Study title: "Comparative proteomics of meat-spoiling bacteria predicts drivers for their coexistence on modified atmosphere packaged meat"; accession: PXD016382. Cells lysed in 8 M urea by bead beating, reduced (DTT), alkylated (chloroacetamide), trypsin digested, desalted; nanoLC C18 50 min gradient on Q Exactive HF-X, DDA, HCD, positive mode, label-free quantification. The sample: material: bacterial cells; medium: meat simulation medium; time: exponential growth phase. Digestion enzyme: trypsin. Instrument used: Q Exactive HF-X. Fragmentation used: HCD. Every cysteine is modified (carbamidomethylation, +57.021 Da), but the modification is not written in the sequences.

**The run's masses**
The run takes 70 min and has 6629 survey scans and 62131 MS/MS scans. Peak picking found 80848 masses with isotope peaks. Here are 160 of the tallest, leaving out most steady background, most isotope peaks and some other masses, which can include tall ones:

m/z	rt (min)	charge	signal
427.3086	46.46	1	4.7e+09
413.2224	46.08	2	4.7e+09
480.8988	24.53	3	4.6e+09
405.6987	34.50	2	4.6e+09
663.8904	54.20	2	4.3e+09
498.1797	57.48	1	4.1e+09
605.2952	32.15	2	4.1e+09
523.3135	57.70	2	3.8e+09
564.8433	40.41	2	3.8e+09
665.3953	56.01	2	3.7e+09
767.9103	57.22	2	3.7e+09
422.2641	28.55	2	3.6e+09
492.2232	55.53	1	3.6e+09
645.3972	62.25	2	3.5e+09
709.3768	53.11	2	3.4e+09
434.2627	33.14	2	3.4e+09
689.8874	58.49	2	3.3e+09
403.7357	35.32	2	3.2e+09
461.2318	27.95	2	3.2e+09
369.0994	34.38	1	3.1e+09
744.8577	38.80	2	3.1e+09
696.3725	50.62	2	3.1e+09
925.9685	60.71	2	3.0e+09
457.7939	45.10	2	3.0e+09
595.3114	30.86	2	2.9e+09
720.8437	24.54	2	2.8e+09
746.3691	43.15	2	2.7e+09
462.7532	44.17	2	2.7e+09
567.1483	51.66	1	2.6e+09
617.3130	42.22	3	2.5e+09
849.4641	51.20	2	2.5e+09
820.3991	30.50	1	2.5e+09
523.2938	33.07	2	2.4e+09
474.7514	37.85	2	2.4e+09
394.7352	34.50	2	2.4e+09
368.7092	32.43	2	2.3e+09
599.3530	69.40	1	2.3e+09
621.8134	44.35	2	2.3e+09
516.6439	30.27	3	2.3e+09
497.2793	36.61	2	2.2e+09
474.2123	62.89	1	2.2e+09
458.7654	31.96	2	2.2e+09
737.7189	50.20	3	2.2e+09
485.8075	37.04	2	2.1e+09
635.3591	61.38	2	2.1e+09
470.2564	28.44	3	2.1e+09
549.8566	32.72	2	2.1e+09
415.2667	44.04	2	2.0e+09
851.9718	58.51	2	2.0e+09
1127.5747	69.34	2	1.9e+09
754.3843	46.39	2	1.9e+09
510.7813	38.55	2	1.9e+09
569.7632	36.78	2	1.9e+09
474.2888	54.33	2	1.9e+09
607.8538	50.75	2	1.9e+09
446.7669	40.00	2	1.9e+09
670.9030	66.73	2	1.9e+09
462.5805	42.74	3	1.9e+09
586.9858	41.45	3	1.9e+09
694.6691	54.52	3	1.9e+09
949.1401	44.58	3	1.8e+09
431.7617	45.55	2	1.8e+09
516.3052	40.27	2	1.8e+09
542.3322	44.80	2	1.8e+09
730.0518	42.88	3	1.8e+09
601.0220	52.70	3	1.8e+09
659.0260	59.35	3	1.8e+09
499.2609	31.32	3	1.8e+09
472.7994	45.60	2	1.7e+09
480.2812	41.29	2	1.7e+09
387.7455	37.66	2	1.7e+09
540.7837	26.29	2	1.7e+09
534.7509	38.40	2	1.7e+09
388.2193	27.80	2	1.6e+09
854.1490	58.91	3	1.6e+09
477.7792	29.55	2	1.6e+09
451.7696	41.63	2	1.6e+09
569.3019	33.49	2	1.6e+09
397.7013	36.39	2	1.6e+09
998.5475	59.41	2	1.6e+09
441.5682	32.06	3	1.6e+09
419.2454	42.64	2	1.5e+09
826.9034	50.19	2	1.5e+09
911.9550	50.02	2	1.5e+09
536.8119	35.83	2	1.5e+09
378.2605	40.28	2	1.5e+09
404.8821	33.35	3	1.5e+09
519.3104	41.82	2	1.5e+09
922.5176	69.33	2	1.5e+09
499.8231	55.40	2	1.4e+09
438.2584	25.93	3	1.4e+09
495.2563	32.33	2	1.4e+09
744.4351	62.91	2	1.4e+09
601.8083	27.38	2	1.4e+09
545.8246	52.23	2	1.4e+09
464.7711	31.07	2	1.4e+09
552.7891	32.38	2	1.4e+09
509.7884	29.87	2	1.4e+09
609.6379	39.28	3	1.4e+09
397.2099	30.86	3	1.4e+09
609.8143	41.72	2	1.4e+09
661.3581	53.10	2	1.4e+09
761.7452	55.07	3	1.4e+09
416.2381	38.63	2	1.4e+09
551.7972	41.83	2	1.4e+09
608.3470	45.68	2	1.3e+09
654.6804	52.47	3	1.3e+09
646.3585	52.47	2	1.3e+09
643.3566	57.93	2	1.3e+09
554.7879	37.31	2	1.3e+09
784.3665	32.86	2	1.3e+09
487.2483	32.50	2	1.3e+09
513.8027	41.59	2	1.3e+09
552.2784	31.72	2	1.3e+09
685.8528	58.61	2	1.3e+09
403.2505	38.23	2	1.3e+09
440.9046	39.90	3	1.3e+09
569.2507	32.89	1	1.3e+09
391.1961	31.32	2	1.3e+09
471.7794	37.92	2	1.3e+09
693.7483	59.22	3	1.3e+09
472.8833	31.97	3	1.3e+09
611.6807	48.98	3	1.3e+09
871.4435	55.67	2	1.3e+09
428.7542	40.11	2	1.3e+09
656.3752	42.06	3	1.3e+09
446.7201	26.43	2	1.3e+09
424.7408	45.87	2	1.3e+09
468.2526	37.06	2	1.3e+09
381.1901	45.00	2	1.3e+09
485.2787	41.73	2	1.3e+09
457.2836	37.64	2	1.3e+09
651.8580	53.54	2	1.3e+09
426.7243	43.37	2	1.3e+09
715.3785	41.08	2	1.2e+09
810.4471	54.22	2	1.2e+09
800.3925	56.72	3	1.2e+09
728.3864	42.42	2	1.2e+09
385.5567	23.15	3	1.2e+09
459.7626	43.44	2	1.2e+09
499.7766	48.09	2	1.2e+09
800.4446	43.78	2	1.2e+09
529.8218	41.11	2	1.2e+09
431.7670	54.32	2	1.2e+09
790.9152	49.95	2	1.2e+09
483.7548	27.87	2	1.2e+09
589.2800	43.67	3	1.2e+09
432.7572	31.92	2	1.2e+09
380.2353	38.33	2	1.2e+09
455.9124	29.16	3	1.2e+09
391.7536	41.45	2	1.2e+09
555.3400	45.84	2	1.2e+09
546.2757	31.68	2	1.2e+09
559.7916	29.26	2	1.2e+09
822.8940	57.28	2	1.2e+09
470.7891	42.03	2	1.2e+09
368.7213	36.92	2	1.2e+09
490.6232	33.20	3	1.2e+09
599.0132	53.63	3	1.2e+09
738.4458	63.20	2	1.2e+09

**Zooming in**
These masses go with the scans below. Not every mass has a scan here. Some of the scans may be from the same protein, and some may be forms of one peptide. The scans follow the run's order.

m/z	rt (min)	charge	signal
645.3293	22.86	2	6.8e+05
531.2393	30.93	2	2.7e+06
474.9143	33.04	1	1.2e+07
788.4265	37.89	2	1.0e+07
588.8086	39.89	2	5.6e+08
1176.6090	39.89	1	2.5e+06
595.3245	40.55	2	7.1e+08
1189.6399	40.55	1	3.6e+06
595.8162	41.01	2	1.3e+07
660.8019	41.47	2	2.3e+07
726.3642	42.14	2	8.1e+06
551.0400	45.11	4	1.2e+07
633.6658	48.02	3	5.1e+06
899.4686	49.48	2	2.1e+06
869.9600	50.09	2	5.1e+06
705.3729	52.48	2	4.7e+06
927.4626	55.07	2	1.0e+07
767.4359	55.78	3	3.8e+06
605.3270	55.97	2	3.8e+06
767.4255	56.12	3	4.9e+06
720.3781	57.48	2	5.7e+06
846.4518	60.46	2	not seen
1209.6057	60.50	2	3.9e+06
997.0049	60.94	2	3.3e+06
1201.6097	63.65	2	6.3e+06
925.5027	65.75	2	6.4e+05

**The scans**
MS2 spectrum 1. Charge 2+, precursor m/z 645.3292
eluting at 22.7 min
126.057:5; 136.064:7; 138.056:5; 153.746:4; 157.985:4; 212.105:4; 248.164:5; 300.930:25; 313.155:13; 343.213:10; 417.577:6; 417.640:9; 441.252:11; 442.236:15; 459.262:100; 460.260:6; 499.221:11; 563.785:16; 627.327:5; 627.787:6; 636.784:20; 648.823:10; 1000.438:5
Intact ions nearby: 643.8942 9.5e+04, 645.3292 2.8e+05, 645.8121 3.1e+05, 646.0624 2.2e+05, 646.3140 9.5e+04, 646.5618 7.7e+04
Sequences that fit: none found

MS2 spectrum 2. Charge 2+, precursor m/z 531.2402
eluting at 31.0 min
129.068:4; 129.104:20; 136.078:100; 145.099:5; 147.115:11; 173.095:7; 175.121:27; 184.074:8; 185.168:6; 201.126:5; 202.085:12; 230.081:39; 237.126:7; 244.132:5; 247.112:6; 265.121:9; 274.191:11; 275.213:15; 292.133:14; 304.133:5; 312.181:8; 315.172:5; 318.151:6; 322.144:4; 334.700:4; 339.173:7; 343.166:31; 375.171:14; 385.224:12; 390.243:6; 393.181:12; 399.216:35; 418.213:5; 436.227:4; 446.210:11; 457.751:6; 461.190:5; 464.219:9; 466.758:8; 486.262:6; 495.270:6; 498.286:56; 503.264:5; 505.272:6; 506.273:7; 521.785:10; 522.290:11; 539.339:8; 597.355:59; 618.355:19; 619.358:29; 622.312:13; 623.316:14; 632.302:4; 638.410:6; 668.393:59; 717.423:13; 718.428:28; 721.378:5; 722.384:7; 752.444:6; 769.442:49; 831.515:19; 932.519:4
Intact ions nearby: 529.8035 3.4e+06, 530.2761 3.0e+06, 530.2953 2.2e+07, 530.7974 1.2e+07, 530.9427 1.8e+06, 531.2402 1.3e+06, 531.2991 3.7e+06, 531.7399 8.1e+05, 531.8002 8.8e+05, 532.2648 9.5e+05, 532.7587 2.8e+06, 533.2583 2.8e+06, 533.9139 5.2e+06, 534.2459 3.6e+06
Sequences that fit: no peptide assigned

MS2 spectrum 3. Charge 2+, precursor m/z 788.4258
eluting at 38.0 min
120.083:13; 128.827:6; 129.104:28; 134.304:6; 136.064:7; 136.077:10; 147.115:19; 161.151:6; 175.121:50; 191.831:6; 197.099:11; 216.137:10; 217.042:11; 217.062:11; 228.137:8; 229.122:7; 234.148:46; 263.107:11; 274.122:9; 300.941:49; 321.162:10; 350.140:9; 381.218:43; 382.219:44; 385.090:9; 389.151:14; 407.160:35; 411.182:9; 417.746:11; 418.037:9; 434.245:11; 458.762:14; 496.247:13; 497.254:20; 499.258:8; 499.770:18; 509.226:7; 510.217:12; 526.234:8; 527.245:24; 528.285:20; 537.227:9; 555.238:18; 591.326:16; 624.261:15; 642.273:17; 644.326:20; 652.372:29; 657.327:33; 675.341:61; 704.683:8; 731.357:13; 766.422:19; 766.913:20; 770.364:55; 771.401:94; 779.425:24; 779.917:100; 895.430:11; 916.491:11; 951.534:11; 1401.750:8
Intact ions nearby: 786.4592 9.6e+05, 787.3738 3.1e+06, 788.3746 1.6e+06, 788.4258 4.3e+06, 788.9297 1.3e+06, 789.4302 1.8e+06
Sequences that fit: not identified

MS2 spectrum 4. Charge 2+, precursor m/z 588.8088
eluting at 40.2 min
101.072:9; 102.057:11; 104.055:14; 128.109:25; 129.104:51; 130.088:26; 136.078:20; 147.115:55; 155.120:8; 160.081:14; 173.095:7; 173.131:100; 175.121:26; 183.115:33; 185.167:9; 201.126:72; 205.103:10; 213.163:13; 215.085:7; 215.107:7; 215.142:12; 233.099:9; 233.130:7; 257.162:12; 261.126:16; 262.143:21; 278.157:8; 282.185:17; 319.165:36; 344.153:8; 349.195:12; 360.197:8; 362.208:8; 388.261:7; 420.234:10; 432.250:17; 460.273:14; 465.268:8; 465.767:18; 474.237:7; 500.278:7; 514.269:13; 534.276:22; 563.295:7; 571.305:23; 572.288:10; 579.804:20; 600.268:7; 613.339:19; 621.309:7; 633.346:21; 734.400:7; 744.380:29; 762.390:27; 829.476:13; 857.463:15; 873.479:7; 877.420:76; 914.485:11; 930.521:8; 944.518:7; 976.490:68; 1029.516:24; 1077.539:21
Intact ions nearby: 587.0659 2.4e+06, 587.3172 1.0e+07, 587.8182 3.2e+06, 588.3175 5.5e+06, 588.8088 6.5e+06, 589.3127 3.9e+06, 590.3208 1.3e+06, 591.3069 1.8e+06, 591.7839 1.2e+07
Sequences that fit:
1. VTVDEVNAAMK: almost certain, 99%
Source protein: Glyceraldehyde-3-phosphate dehydrogenase (gap, A0AAW9JVP1)
Fragment assignments:
y1	147.12
y2	278.16
y3	349.20
y4	420.23
y5	534.28
y6	633.35
y7	762.39
y8	877.42
y9	976.49
y10	1077.54
b2	201.13
y1-H2O	129.10
y1-NH3	130.09
y7-H2O	744.38
b2-H2O	183.12
b3-H2O	282.19
a2	173.13
precursor-H2O²⁺	579.80
int VD	215.11
imm(E)	102.06
imm(M)	104.06

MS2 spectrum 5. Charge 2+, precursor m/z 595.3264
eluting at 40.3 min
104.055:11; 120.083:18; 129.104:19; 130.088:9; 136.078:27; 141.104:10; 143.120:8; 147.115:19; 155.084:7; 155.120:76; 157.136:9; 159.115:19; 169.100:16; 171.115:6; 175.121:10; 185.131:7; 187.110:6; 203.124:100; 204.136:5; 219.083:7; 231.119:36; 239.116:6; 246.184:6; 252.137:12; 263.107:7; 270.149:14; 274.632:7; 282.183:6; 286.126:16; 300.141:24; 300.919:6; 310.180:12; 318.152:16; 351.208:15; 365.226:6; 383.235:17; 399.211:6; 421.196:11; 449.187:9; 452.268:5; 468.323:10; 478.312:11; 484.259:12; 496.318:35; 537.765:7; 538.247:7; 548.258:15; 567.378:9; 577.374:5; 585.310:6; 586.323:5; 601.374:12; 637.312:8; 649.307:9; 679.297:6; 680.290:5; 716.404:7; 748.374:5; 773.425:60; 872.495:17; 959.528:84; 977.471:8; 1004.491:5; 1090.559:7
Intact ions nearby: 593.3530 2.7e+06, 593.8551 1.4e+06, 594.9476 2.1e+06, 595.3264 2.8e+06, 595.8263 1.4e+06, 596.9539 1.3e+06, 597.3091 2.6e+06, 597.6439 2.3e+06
Sequences that fit:
1. VMSVGDNQLVK: almost certain, 99%
Source protein: Glyceraldehyde-3-phosphate dehydrogenase (gap, A0AAW9JVP1)
Fragment assignments:
y1	147.12
y2	246.18
y5	601.37
y6	716.40
y7	773.43
y8	872.50
y9	959.53
b2	231.12
b3	318.15
y1-H2O	129.10
y1-NH3	130.09
b3-H2O	300.14
b4-H2O	399.21
a2	203.12
precursor-H2O²⁺	586.32
int SV-CO	159.12
int SV-H2O	169.10
int SV	187.11
int MS	219.08
imm(M)	104.06

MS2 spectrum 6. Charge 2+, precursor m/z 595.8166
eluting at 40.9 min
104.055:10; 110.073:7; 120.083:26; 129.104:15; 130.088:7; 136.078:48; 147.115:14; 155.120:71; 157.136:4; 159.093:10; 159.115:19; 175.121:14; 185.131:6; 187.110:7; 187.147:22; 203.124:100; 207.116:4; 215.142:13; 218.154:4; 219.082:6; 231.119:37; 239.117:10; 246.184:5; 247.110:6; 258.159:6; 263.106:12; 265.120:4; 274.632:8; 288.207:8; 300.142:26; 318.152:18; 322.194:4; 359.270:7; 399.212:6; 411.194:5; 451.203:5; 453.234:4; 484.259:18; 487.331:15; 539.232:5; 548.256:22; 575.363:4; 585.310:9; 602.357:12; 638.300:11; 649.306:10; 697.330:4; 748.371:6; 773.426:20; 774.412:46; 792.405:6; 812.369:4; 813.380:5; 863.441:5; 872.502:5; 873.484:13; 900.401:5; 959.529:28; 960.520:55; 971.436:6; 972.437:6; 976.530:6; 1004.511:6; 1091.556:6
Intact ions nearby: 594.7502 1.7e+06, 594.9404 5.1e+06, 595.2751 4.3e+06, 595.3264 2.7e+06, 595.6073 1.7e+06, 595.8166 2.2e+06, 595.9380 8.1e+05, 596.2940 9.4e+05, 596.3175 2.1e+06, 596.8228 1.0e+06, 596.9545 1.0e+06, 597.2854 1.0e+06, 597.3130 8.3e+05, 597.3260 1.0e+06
Compared with scan 5, the neutral mass is about 0.98 Da heavier. Recurring here: scan 5's b2, b3, y1 and y2. Shifted by that mass: that scan's y5 to 602.36, y7 to 774.41, y8 to 873.48, y9 to 960.52.
Sequences that fit:
1. VMSVGDN[Deamidated]QLVK: almost certain, 98%
Source protein: Glyceraldehyde-3-phosphate dehydrogenase (gap, A0AAW9JVP1)
Fragment assignments:
y1	147.12
y2	246.18
y3	359.27
y4	487.33
y5	602.36
y7	774.41
y8	873.48
y9	960.52
y10	1091.56
b2	231.12
b3	318.15
y1-H2O	129.10
y1-NH3	130.09
b3-H2O	300.14
b4-H2O	399.21
a2	203.12
imm(M)	104.06

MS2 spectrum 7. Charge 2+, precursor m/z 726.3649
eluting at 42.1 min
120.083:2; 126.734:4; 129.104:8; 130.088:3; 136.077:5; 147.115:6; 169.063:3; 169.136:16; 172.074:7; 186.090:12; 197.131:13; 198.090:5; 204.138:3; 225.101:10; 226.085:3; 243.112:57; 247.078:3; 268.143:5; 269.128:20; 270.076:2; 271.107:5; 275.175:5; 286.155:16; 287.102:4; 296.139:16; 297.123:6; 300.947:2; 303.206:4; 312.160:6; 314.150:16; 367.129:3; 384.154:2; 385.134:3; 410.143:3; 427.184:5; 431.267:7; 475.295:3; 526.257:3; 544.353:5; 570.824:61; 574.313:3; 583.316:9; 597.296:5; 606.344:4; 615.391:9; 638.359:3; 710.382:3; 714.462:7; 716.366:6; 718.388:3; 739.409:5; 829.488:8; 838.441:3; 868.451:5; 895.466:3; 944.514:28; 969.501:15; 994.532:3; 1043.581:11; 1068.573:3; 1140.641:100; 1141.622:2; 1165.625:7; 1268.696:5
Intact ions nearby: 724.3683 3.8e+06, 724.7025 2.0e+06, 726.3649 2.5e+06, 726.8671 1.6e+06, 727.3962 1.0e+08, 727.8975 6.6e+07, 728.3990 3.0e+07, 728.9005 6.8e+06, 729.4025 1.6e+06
Sequences that fit:
1. GNDPVTETYSIAGK: almost certain, 99%
Source protein: Diaminopimelate decarboxylase (lysA, A0AAW9KA19)
Fragment assignments:
y1	147.12
y2	204.14
y3	275.18
y5	475.30
y6	638.36
y7	739.41
y8	868.45
y9	969.50
y10	1068.57
y11	1165.63
y11²⁺	583.32
b2	172.07
b3	287.10
b4	384.15
y1-H2O	129.10
y1-NH3	130.09
y11-H2O²⁺	574.31
b3-NH3	270.08
b4-NH3	367.13
imm(Y)	136.08

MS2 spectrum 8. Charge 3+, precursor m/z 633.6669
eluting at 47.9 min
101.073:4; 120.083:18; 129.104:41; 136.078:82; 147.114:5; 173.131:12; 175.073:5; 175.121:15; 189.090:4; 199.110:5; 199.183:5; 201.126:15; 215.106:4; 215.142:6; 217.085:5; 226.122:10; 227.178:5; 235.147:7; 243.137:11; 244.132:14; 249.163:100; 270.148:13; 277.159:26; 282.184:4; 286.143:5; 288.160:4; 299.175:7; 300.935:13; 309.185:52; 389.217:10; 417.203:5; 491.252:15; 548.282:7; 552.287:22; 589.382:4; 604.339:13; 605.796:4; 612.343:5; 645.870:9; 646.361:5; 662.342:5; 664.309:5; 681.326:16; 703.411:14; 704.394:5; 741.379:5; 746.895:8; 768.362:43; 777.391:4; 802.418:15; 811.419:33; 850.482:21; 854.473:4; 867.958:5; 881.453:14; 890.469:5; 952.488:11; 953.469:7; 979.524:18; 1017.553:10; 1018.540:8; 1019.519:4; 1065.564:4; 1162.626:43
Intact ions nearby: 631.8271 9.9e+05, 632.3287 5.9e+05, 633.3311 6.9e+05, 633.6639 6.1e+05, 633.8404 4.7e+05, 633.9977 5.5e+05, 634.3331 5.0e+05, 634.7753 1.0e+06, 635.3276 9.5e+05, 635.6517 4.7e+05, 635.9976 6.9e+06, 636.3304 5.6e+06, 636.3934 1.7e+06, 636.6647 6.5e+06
Sequences that fit:
1. YIESDKPLAISEYVDR selected as M+1: almost certain, 99%
Source protein: Diaminopimelate decarboxylase (lysA, A0AAW9KA19)
Fragment assignments:
y1	175.12
y3	389.22
y4	552.29
y5	681.33
y6	768.36
y7	881.45
y8	952.49
y9	1065.56
y10	1162.63
y11²⁺	645.87
y13²⁺	746.90
y14²⁺	811.42
y15²⁺	867.96
b2	277.16
b7²⁺	417.20
b9	1017.55
y5-NH3	664.31
y14-H2O²⁺	802.42
a2	249.16
int IS-CO	173.13
int ES-CO	189.09
int IS	201.13
int VD	215.11
int IE-CO	215.14
int ES	217.09
int IE	243.14
int DK	244.13
int PLA	282.18
imm(Y)	136.08

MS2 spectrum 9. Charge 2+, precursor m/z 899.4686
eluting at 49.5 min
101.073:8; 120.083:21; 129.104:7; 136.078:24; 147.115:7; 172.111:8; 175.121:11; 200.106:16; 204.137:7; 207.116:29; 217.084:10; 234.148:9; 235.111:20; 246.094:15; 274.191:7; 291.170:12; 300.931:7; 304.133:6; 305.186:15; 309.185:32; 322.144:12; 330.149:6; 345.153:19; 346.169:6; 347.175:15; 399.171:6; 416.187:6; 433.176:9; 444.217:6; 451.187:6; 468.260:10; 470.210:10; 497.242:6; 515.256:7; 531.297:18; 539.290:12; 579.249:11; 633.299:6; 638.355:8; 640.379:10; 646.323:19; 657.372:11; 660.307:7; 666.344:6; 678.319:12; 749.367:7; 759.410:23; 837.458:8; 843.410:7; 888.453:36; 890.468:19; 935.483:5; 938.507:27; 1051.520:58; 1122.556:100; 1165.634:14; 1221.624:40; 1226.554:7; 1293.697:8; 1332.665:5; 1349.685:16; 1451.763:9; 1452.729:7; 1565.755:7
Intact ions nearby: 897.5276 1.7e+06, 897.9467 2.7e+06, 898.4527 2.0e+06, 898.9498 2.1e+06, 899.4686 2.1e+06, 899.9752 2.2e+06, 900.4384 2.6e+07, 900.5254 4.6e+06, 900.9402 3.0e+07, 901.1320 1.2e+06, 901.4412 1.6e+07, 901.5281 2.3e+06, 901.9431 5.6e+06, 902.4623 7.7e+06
Sequences that fit:
1. QAFSAQNITAQVAYASK: highly likely, 90%
Source protein: Diaminopimelate decarboxylase (lysA, A0AAW9KA19)
Fragment assignments:
y1	147.12
y2	234.15
y3	305.19
y5	539.29
y6	638.36
y8	837.46
y9	938.51
y11	1165.63
y12	1293.70
y14	1451.76
b2	200.11
b3	347.18
y1-H2O	129.10
b3-NH3	330.15
b8-NH3	843.41
a1	101.07
a2	172.11
precursor-H2O²⁺	890.47
int YAS-H2O	304.13
int YAS	322.14
imm(F)	120.08
imm(Y)	136.08

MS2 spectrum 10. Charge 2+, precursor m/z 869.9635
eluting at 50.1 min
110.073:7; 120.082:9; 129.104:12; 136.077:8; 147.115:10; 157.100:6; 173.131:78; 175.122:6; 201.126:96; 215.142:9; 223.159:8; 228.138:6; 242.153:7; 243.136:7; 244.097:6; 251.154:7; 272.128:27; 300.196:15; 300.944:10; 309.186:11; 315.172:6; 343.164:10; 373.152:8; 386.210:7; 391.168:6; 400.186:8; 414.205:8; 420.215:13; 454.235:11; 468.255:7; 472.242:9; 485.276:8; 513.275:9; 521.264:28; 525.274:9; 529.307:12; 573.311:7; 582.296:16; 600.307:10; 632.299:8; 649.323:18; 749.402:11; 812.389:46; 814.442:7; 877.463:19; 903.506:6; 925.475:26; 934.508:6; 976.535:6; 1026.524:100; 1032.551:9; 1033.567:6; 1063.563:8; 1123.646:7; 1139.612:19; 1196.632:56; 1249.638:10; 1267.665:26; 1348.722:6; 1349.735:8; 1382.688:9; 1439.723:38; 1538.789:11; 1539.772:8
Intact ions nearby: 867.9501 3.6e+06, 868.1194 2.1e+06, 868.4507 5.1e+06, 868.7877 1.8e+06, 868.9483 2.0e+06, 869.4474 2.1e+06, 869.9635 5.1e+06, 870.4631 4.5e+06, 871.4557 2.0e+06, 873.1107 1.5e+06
Sequences that fit:
1. SIVGDAGITLYQTGSEK: highly likely, 90%
Source protein: Diaminopimelate decarboxylase (lysA, A0AAW9KA19)
Fragment assignments:
y1	147.12
y4	420.22
y5	521.26
y6	649.32
y7	812.39
y8	925.48
y9	1026.52
y10	1139.61
y11	1196.63
y12	1267.67
y13	1382.69
y14	1439.72
y15	1538.79
b2	201.13
b3	300.20
b5	472.24
b7	600.31
b9	814.44
y1-H2O	129.10
y6-NH3	632.30
b5-H2O	454.24
b6-H2O	525.27
b7-H2O	582.30
a2	173.13
int VG	157.10
int IT	215.14
int AGI	242.15
int GDA	244.10
int VGD	272.13
int VGDA	343.16
imm(Y)	136.08

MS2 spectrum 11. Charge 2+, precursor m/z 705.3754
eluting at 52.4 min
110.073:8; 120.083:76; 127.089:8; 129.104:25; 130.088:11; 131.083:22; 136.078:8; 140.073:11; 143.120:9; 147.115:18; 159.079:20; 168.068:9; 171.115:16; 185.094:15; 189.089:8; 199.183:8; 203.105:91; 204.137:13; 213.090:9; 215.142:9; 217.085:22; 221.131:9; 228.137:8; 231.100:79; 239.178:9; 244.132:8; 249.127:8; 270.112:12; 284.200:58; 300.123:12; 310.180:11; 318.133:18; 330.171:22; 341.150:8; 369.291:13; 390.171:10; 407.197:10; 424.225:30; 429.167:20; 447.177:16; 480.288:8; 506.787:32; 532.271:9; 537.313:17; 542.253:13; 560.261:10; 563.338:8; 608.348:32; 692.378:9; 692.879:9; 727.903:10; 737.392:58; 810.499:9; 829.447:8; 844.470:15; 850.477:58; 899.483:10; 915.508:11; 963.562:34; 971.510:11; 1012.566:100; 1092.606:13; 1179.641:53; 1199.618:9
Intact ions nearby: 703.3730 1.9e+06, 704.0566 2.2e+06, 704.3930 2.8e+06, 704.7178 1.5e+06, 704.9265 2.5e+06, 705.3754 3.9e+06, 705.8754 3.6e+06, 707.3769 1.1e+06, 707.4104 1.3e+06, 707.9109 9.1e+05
Sequences that fit:
1. TESELIEALNYK: highly likely, 90%
Source protein: Diaminopimelate decarboxylase (lysA, A0AAW9KA19)
Fragment assignments:
y1	147.12
y2	310.18
y3	424.23
y4	537.31
y5	608.35
y6	737.39
y7	850.48
y8	963.56
y9	1092.61
y10	1179.64
b2	231.10
b3	318.13
b4	447.18
b5	560.26
y1-H2O	129.10
y1-NH3	130.09
y3-NH3	407.20
b2-H2O	213.09
b3-H2O	300.12
b4-H2O	429.17
b5-H2O	542.25
a2	203.11
a5	532.27
int ES-CO	189.09
int ES	217.09
int LN	228.14
int SEL	330.17
imm(Y)	136.08

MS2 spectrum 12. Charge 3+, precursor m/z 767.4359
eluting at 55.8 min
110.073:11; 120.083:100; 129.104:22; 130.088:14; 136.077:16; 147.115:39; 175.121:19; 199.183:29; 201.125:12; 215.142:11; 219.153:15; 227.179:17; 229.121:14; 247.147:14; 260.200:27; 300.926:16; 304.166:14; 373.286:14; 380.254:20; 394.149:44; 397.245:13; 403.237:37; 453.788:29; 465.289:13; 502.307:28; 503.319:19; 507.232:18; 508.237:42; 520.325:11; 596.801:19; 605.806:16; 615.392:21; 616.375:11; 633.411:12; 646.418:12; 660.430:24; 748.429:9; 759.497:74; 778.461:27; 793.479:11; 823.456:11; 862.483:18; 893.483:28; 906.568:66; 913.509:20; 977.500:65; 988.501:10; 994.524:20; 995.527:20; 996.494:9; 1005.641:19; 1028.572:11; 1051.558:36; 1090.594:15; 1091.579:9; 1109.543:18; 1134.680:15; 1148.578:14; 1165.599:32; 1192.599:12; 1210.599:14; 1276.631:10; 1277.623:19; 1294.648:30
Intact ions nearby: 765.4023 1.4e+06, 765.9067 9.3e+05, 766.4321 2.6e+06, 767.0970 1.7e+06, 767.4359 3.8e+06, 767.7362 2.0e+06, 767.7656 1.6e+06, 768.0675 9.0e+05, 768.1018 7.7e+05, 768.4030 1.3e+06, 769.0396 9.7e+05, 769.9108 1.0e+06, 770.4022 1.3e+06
Sequences that fit:
1. IPRPPVVFVENGTDYLVVER selected as M+1: almost certain, 99%
Source protein: Diaminopimelate decarboxylase (lysA, A0AAW9KA19)
Fragment assignments:
y1	175.12
y2	304.17
y3	403.24
y4	502.31
y5	615.39
y6	778.46
y7	893.48
y8	994.52
y9	1051.56
y10	1165.60
y11	1294.65
b6	660.43
b7	759.50
b7²⁺	380.25
b8	906.57
b8²⁺	453.79
b9	1005.64
b9²⁺	503.32
b10	1134.68
y8-NH3	977.50
y10-NH3	1148.58
y11-H2O	1276.63
y11-NH3	1277.62
int VE-CO	201.13
int VF-CO	219.15
int VE	229.12
int VF	247.15
int PRPPVV	646.42
imm(F)	120.08
imm(Y)	136.08
y8 isotope	995.53

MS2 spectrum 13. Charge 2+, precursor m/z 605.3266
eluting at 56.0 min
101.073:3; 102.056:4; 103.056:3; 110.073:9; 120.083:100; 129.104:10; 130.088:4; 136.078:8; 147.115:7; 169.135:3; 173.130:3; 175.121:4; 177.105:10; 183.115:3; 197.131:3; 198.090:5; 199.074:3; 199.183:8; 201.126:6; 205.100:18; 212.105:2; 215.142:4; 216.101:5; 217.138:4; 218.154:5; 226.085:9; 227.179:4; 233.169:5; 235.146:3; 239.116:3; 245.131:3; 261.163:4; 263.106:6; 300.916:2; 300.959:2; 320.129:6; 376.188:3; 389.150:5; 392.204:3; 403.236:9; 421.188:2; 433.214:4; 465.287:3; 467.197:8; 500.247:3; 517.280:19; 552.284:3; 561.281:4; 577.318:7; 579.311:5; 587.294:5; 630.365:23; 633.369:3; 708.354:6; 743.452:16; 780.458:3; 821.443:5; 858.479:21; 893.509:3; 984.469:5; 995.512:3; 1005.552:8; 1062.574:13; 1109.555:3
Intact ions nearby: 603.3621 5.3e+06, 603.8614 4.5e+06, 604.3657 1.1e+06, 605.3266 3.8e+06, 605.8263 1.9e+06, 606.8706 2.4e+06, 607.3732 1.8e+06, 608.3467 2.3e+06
Sequences that fit:
1. FGFDLLNGQAK: almost certain, 99%
Source protein: Diaminopimelate decarboxylase (lysA, A0AAW9KA19)
Fragment assignments:
y1	147.12
y2	218.15
y4	403.24
y5	517.28
y6	630.37
y7	743.45
y8	858.48
y9	1005.55
y10	1062.57
b2	205.10
b4	467.20
y1-H2O	129.10
y1-NH3	130.09
y2-NH3	201.13
a2	177.11
int LL-CO	199.18
int LL	227.18
int FD	263.11
int GFD	320.13
int GFDL	433.21
imm(Q)	101.07
imm(F)	120.08

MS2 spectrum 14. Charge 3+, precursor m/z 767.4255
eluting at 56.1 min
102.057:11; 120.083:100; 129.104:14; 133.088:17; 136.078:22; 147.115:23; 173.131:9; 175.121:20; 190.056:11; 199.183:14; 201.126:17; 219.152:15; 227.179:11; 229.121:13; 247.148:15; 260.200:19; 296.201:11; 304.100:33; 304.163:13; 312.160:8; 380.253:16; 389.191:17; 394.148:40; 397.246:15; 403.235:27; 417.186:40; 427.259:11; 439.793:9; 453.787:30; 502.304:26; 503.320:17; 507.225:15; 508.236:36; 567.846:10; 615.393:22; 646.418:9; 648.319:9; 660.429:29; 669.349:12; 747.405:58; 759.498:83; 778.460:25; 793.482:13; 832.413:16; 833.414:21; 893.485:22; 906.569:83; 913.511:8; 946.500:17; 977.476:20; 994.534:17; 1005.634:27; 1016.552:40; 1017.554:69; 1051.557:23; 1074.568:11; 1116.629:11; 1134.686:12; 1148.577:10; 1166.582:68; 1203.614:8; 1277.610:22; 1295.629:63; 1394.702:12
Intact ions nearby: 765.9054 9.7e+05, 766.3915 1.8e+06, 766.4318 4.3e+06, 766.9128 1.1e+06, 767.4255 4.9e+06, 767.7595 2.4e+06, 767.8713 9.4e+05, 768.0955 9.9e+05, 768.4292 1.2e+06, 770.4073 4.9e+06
Sequences that fit:
1. IPRPPVVFVEN[Deamidated]GTDYLVVER: almost certain, 99%
Source protein: Diaminopimelate decarboxylase (lysA, A0AAW9KA19)
Fragment assignments:
y1	175.12
y2	304.16
y3	403.24
y4	502.30
y5	615.39
y6	778.46
y7	893.49
y8	994.53
y9	1051.56
y10	1166.58
y11	1295.63
y11²⁺	648.32
y12	1394.70
b6	660.43
b7	759.50
b7²⁺	380.25
b8	906.57
b8²⁺	453.79
b9	1005.63
b9²⁺	503.32
b10	1134.69
b10²⁺	567.85
y10-H2O	1148.58
y11-H2O	1277.61
int VE-CO	201.13
int VF-CO	219.15
int VE	229.12
int VF	247.15
int PVV	296.20
imm(E)	102.06
imm(F)	120.08
imm(Y)	136.08

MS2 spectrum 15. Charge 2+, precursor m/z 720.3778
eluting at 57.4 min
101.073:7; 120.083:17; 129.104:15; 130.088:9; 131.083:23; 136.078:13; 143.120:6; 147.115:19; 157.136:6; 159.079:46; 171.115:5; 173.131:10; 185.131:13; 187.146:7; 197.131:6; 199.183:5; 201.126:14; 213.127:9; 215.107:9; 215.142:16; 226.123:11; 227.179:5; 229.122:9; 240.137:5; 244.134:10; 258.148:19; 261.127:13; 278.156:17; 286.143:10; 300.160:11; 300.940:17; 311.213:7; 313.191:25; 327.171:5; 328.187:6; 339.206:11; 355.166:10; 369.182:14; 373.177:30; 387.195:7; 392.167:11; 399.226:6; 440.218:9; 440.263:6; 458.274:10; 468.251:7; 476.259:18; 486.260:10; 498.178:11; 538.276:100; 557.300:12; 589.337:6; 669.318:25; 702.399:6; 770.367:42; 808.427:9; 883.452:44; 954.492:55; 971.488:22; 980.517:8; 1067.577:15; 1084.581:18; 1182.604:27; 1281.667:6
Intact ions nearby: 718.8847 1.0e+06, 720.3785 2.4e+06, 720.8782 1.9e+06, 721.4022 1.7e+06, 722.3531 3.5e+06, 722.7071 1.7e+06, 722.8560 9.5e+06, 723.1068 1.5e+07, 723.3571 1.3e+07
Sequences that fit:
1. SAVN[Deamidated]LALTMPYMK: almost certain, 99%
Source protein: Diaminopimelate decarboxylase (lysA, A0AAW9KA19)
Fragment assignments:
y1	147.12
y2	278.16
y4	538.28
y5	669.32
y6	770.37
y7	883.45
y8	954.49
y9	1067.58
y10	1182.60
y11	1281.67
b2	159.08
b3	258.15
b4	373.18
b5	486.26
b6	557.30
y1-H2O	129.10
y1-NH3	130.09
y2-NH3	261.13
b3-H2O	240.14
b4-H2O	355.17
b5-H2O	468.25
a2	131.08
int AV-CO	143.12
int LA-CO	157.14
int AV	171.12
int LA	185.13
int LT-CO	187.15
int LT-H2O	197.13
int N[Deamidated]L-CO	201.13
int VN[Deamidated]	215.11
int LT	215.14
int N[Deamidated]L	229.12
int AVN[Deamidated]	286.14
int N[Deamidated]LA	300.16
int MPY	392.17
int AVN[Deamidated]L	399.23
imm(Y)	136.08

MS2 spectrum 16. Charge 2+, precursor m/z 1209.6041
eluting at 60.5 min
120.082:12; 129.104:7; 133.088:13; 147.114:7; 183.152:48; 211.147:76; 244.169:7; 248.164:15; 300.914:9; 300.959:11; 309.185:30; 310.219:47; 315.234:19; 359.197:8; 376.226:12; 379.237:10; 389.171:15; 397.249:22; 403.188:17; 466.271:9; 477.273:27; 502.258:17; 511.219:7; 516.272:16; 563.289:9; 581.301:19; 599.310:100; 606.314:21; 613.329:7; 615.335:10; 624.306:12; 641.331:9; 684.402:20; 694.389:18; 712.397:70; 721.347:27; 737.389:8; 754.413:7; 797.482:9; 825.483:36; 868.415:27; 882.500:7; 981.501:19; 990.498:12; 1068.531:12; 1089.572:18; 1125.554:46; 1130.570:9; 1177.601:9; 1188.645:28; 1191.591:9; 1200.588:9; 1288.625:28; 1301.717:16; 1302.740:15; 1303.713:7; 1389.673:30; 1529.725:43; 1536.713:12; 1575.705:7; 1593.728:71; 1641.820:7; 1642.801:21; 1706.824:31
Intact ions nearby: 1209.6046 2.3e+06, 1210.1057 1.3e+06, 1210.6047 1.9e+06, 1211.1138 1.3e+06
Sequences that fit:
1. PIVSSDIIGM[Oxidation]TYGSLFDETQTK: almost certain, 99%
Source protein: Glyceraldehyde-3-phosphate dehydrogenase (gap, A0AAW9JVP1)
Fragment assignments:
y1	147.11
y2	248.16
y3	376.23
y4	477.27
y5	606.31
y6	721.35
y7	868.42
y8	981.50
y9	1068.53
y10	1125.55
y11	1288.63
y12	1389.67
y13	1536.71
y14	1593.73
y15	1706.82
b2	211.15
b3	310.22
b4	397.25
b6	599.31
b7	712.40
b8	825.48
b9	882.50
y1-H2O	129.10
y3-NH3	359.20
y14-CH4SO	1529.73
y14-H2O	1575.71
b4-H2O	379.24
b5-H2O	466.27
b6-H2O	581.30
b7-H2O	694.39
a2	183.15
a7	684.40
a8	797.48
precursor-CH4SO²⁺	1177.60
precursor-H2O²⁺	1200.59
int VSSD	389.17
int SSDI	403.19
imm(F)	120.08

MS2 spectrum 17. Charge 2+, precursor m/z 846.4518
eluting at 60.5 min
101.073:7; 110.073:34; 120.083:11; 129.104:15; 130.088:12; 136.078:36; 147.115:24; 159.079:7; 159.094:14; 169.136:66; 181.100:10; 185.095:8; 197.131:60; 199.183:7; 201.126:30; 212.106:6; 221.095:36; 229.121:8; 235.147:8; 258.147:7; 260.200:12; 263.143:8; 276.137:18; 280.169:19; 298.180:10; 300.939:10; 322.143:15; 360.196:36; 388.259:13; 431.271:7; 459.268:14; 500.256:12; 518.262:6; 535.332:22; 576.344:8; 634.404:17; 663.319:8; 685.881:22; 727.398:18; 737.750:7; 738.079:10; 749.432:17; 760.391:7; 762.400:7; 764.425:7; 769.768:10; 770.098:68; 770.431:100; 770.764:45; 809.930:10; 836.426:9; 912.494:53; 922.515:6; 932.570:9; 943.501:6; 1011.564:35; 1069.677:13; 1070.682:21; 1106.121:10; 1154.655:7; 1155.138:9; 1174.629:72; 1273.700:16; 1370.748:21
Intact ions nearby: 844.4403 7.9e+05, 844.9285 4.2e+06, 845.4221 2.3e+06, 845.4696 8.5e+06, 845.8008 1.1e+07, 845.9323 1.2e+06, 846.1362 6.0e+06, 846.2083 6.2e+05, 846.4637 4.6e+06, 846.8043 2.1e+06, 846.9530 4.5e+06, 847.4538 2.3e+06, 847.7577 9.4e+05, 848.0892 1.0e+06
Sequences that fit:
1. YGTPVYVYDVFQIK: almost certain, 99%
Source protein: Diaminopimelate decarboxylase (lysA, A0AAW9KA19)
Fragment assignments:
y1	147.12
y2	260.20
y3	388.26
y4	535.33
y5	634.40
y6	749.43
y7	912.49
y8	1011.56
y9	1174.63
y10	1273.70
y11	1370.75
y11²⁺	685.88
b2	221.10
b3	322.14
b5	518.26
y1-H2O	129.10
y1-NH3	130.09
y12-H2O²⁺	727.40
b5-H2O	500.26
b6-H2O	663.32
b7-H2O	762.40
int TPV-H2O	280.17
int TPV	298.18
int PVY	360.20
int PVYV	459.27
imm(Q)	101.07
imm(F)	120.08
imm(Y)	136.08

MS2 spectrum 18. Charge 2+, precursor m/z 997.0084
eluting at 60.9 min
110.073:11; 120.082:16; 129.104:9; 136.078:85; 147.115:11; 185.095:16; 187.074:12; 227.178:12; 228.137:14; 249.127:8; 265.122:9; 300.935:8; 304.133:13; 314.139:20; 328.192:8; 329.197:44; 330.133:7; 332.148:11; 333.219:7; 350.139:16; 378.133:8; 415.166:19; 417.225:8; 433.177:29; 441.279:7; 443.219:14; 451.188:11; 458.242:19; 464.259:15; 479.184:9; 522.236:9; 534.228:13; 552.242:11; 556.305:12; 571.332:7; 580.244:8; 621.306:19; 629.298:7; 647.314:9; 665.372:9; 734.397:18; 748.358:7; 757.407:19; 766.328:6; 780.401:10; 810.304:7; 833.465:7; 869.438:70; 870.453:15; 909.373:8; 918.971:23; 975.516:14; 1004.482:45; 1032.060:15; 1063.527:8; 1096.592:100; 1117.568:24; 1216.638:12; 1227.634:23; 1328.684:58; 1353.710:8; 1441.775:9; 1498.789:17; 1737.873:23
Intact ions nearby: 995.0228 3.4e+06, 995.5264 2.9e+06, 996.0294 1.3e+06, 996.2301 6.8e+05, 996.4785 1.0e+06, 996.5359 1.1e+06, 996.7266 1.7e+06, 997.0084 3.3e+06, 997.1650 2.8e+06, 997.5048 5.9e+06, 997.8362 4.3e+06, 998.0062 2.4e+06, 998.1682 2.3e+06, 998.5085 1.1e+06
Sequences that fit:
1. TTEYGITMPEIWIEPGR: almost certain, 99%
Source protein: Diaminopimelate decarboxylase (lysA, A0AAW9KA19)
Fragment assignments:
y3	329.20
y4	458.24
y5	571.33
y6	757.41
y9	1096.59
y10	1227.63
y11	1328.68
y12	1441.78
y13	1498.79
b3	332.15
b5	552.24
b2-H2O	185.10
b3-H2O	314.14
b5-H2O	534.23
b6-H2O	647.31
b7-H2O	748.36
imm(Y)	136.08
Apparently also in the isolation window: EGYTFDDVLLVPAESHVLPNDVDMSVK (3+), giving y1 147.12, b2 187.07, y3 333.22, b3 350.14, b4 451.19, y4 464.26, y9 1004.48, y10 1117.57, y11 1216.64, y16 1737.87

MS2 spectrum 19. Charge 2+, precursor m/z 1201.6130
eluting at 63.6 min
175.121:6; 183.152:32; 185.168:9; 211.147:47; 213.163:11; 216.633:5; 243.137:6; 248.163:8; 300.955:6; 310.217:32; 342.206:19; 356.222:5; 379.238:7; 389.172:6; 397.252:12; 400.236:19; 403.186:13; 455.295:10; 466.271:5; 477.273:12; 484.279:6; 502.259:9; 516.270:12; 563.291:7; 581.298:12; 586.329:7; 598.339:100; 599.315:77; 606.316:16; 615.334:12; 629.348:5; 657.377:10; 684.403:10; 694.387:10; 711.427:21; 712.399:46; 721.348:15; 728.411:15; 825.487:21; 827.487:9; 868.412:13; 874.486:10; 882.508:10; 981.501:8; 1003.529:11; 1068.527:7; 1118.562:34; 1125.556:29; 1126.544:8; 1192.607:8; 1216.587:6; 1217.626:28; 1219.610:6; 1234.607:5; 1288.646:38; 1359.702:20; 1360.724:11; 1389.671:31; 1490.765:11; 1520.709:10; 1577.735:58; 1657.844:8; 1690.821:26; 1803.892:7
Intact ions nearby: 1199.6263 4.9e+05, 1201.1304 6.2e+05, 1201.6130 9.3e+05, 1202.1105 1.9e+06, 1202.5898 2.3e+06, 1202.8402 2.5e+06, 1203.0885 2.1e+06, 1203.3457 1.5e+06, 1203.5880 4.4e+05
Relative to scan 16, this peptide measures about 15.98 Da lighter. Shared peaks include scan 16's y4, y5, y6, y7, y8, y9, y10 and y12. Shifted by that mass: that scan's y13 to 1520.71, y14 to 1577.74, y15 to 1690.82.
Sequences that fit:
1. PIVSSDIIGMTYGSLFDETQTK: almost certain, 99%
Source protein: Glyceraldehyde-3-phosphate dehydrogenase (gap, A0AAW9JVP1)
Fragment assignments:
y2	248.16
y4	477.27
y5	606.32
y6	721.35
y7	868.41
y8	981.50
y9	1068.53
y10	1125.56
y12	1389.67
y13	1520.71
y14	1577.74
y15	1690.82
y16	1803.89
b2	211.15
b3	310.22
b4	397.25
b5	484.28
b6	599.32
b7	712.40
b8	825.49
b9	882.51
b4-H2O	379.24
b5-H2O	466.27
b6-H2O	581.30
b7-H2O	694.39
a2	183.15
a7	684.40
precursor-H2O²⁺	1192.61
int IV-CO	185.17
int IV	213.16
int DII	342.21
int VSSD	389.17
int SSDI	403.19

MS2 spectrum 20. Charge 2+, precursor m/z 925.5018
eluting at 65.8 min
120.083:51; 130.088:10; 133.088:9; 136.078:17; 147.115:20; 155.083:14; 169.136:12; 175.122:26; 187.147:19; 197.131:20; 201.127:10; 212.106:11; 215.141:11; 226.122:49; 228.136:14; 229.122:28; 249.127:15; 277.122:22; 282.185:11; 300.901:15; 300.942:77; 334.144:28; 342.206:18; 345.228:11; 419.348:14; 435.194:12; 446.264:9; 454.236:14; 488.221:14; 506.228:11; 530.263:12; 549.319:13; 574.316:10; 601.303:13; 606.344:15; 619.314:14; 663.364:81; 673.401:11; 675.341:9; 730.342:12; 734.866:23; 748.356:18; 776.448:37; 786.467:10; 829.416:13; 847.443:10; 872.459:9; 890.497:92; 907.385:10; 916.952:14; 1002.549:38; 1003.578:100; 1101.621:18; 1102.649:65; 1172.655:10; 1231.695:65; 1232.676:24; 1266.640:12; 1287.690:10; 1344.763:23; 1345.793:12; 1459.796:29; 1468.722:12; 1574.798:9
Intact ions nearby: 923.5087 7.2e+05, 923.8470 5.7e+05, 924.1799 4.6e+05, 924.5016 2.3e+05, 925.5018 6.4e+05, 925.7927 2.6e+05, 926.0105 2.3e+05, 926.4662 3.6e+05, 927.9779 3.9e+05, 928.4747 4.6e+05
Sequences that fit:
1. ATAFDLEVLNLGGGFGIR: highly likely, 90%
Source protein: Diaminopimelate decarboxylase (lysA, A0AAW9KA19)
Fragment assignments:
y1	175.12
y3	345.23
y5	549.32
y6	606.34
y7	663.36
y8	776.45
y9	890.50
y10	1003.58
y11	1102.65
y12	1231.70
y13	1344.76
y14	1459.80
b5	506.23
b6	619.31
b7	748.36
b8	847.44
b2-H2O	155.08
b3-H2O	226.12
b5-H2O	488.22
b6-H2O	601.30
b7-H2O	730.34
b8-H2O	829.42
int DL-CO	201.13
int LN	228.14
int DL	229.12
int LEV	342.21
imm(F)	120.08
Apparently also in the isolation window: FEGTEDAVDTIVQAVEK (2+), giving y1 147.12, b2 277.12, b3 334.14, b4 435.19, y4 446.26, y10 1101.62, y12 1287.69, y15 1574.80

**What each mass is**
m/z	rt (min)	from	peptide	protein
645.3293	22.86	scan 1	unknown	-
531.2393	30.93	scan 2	unknown	-
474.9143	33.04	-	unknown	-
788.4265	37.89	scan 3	unknown	-
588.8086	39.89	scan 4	VTVDEVNAAMK	gap
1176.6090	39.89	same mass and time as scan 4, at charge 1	VTVDEVNAAMK	gap
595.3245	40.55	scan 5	VMSVGDNQLVK	gap
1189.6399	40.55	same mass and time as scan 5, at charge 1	VMSVGDNQLVK	gap
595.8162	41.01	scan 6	VMSVGDN[Deamidated]QLVK	gap
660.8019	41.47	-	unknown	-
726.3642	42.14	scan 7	GNDPVTETYSIAGK	lysA
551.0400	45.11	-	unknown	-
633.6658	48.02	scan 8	YIESDKPLAISEYVDR selected as M+1	lysA
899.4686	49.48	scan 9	QAFSAQNITAQVAYASK	lysA
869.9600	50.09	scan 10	SIVGDAGITLYQTGSEK	lysA
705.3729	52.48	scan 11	TESELIEALNYK	lysA
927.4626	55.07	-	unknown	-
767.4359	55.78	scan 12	IPRPPVVFVENGTDYLVVER selected as M+1	lysA
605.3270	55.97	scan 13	FGFDLLNGQAK	lysA
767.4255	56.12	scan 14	IPRPPVVFVEN[Deamidated]GTDYLVVER	lysA
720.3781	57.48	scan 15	SAVN[Deamidated]LALTMPYMK	lysA
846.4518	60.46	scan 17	YGTPVYVYDVFQIK	lysA
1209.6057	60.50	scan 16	PIVSSDIIGM[Oxidation]TYGSLFDETQTK	gap
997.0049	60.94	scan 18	TTEYGITMPEIWIEPGR	lysA
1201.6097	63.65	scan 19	PIVSSDIIGMTYGSLFDETQTK	gap
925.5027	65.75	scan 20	ATAFDLEVLNLGGGFGIR	lysA

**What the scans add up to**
- Scans 4, 5, 6, 16 and 19: 3 peptides of Glyceraldehyde-3-phosphate dehydrogenase (gap, A0AAW9JVP1). These scans cover residues 253-263 and 276-308 of its 335 residues.
- Scans 7, 8, 9, 10, 11, 12, 13, 14, 15, 17, 18 and 20: 11 peptides of Diaminopimelate decarboxylase (lysA, A0AAW9KA19). These scans cover residues 32-45, 53-69, 116-127, 180-203, 238-271, 280-313, 349-362 and 404-423 of its 439 residues.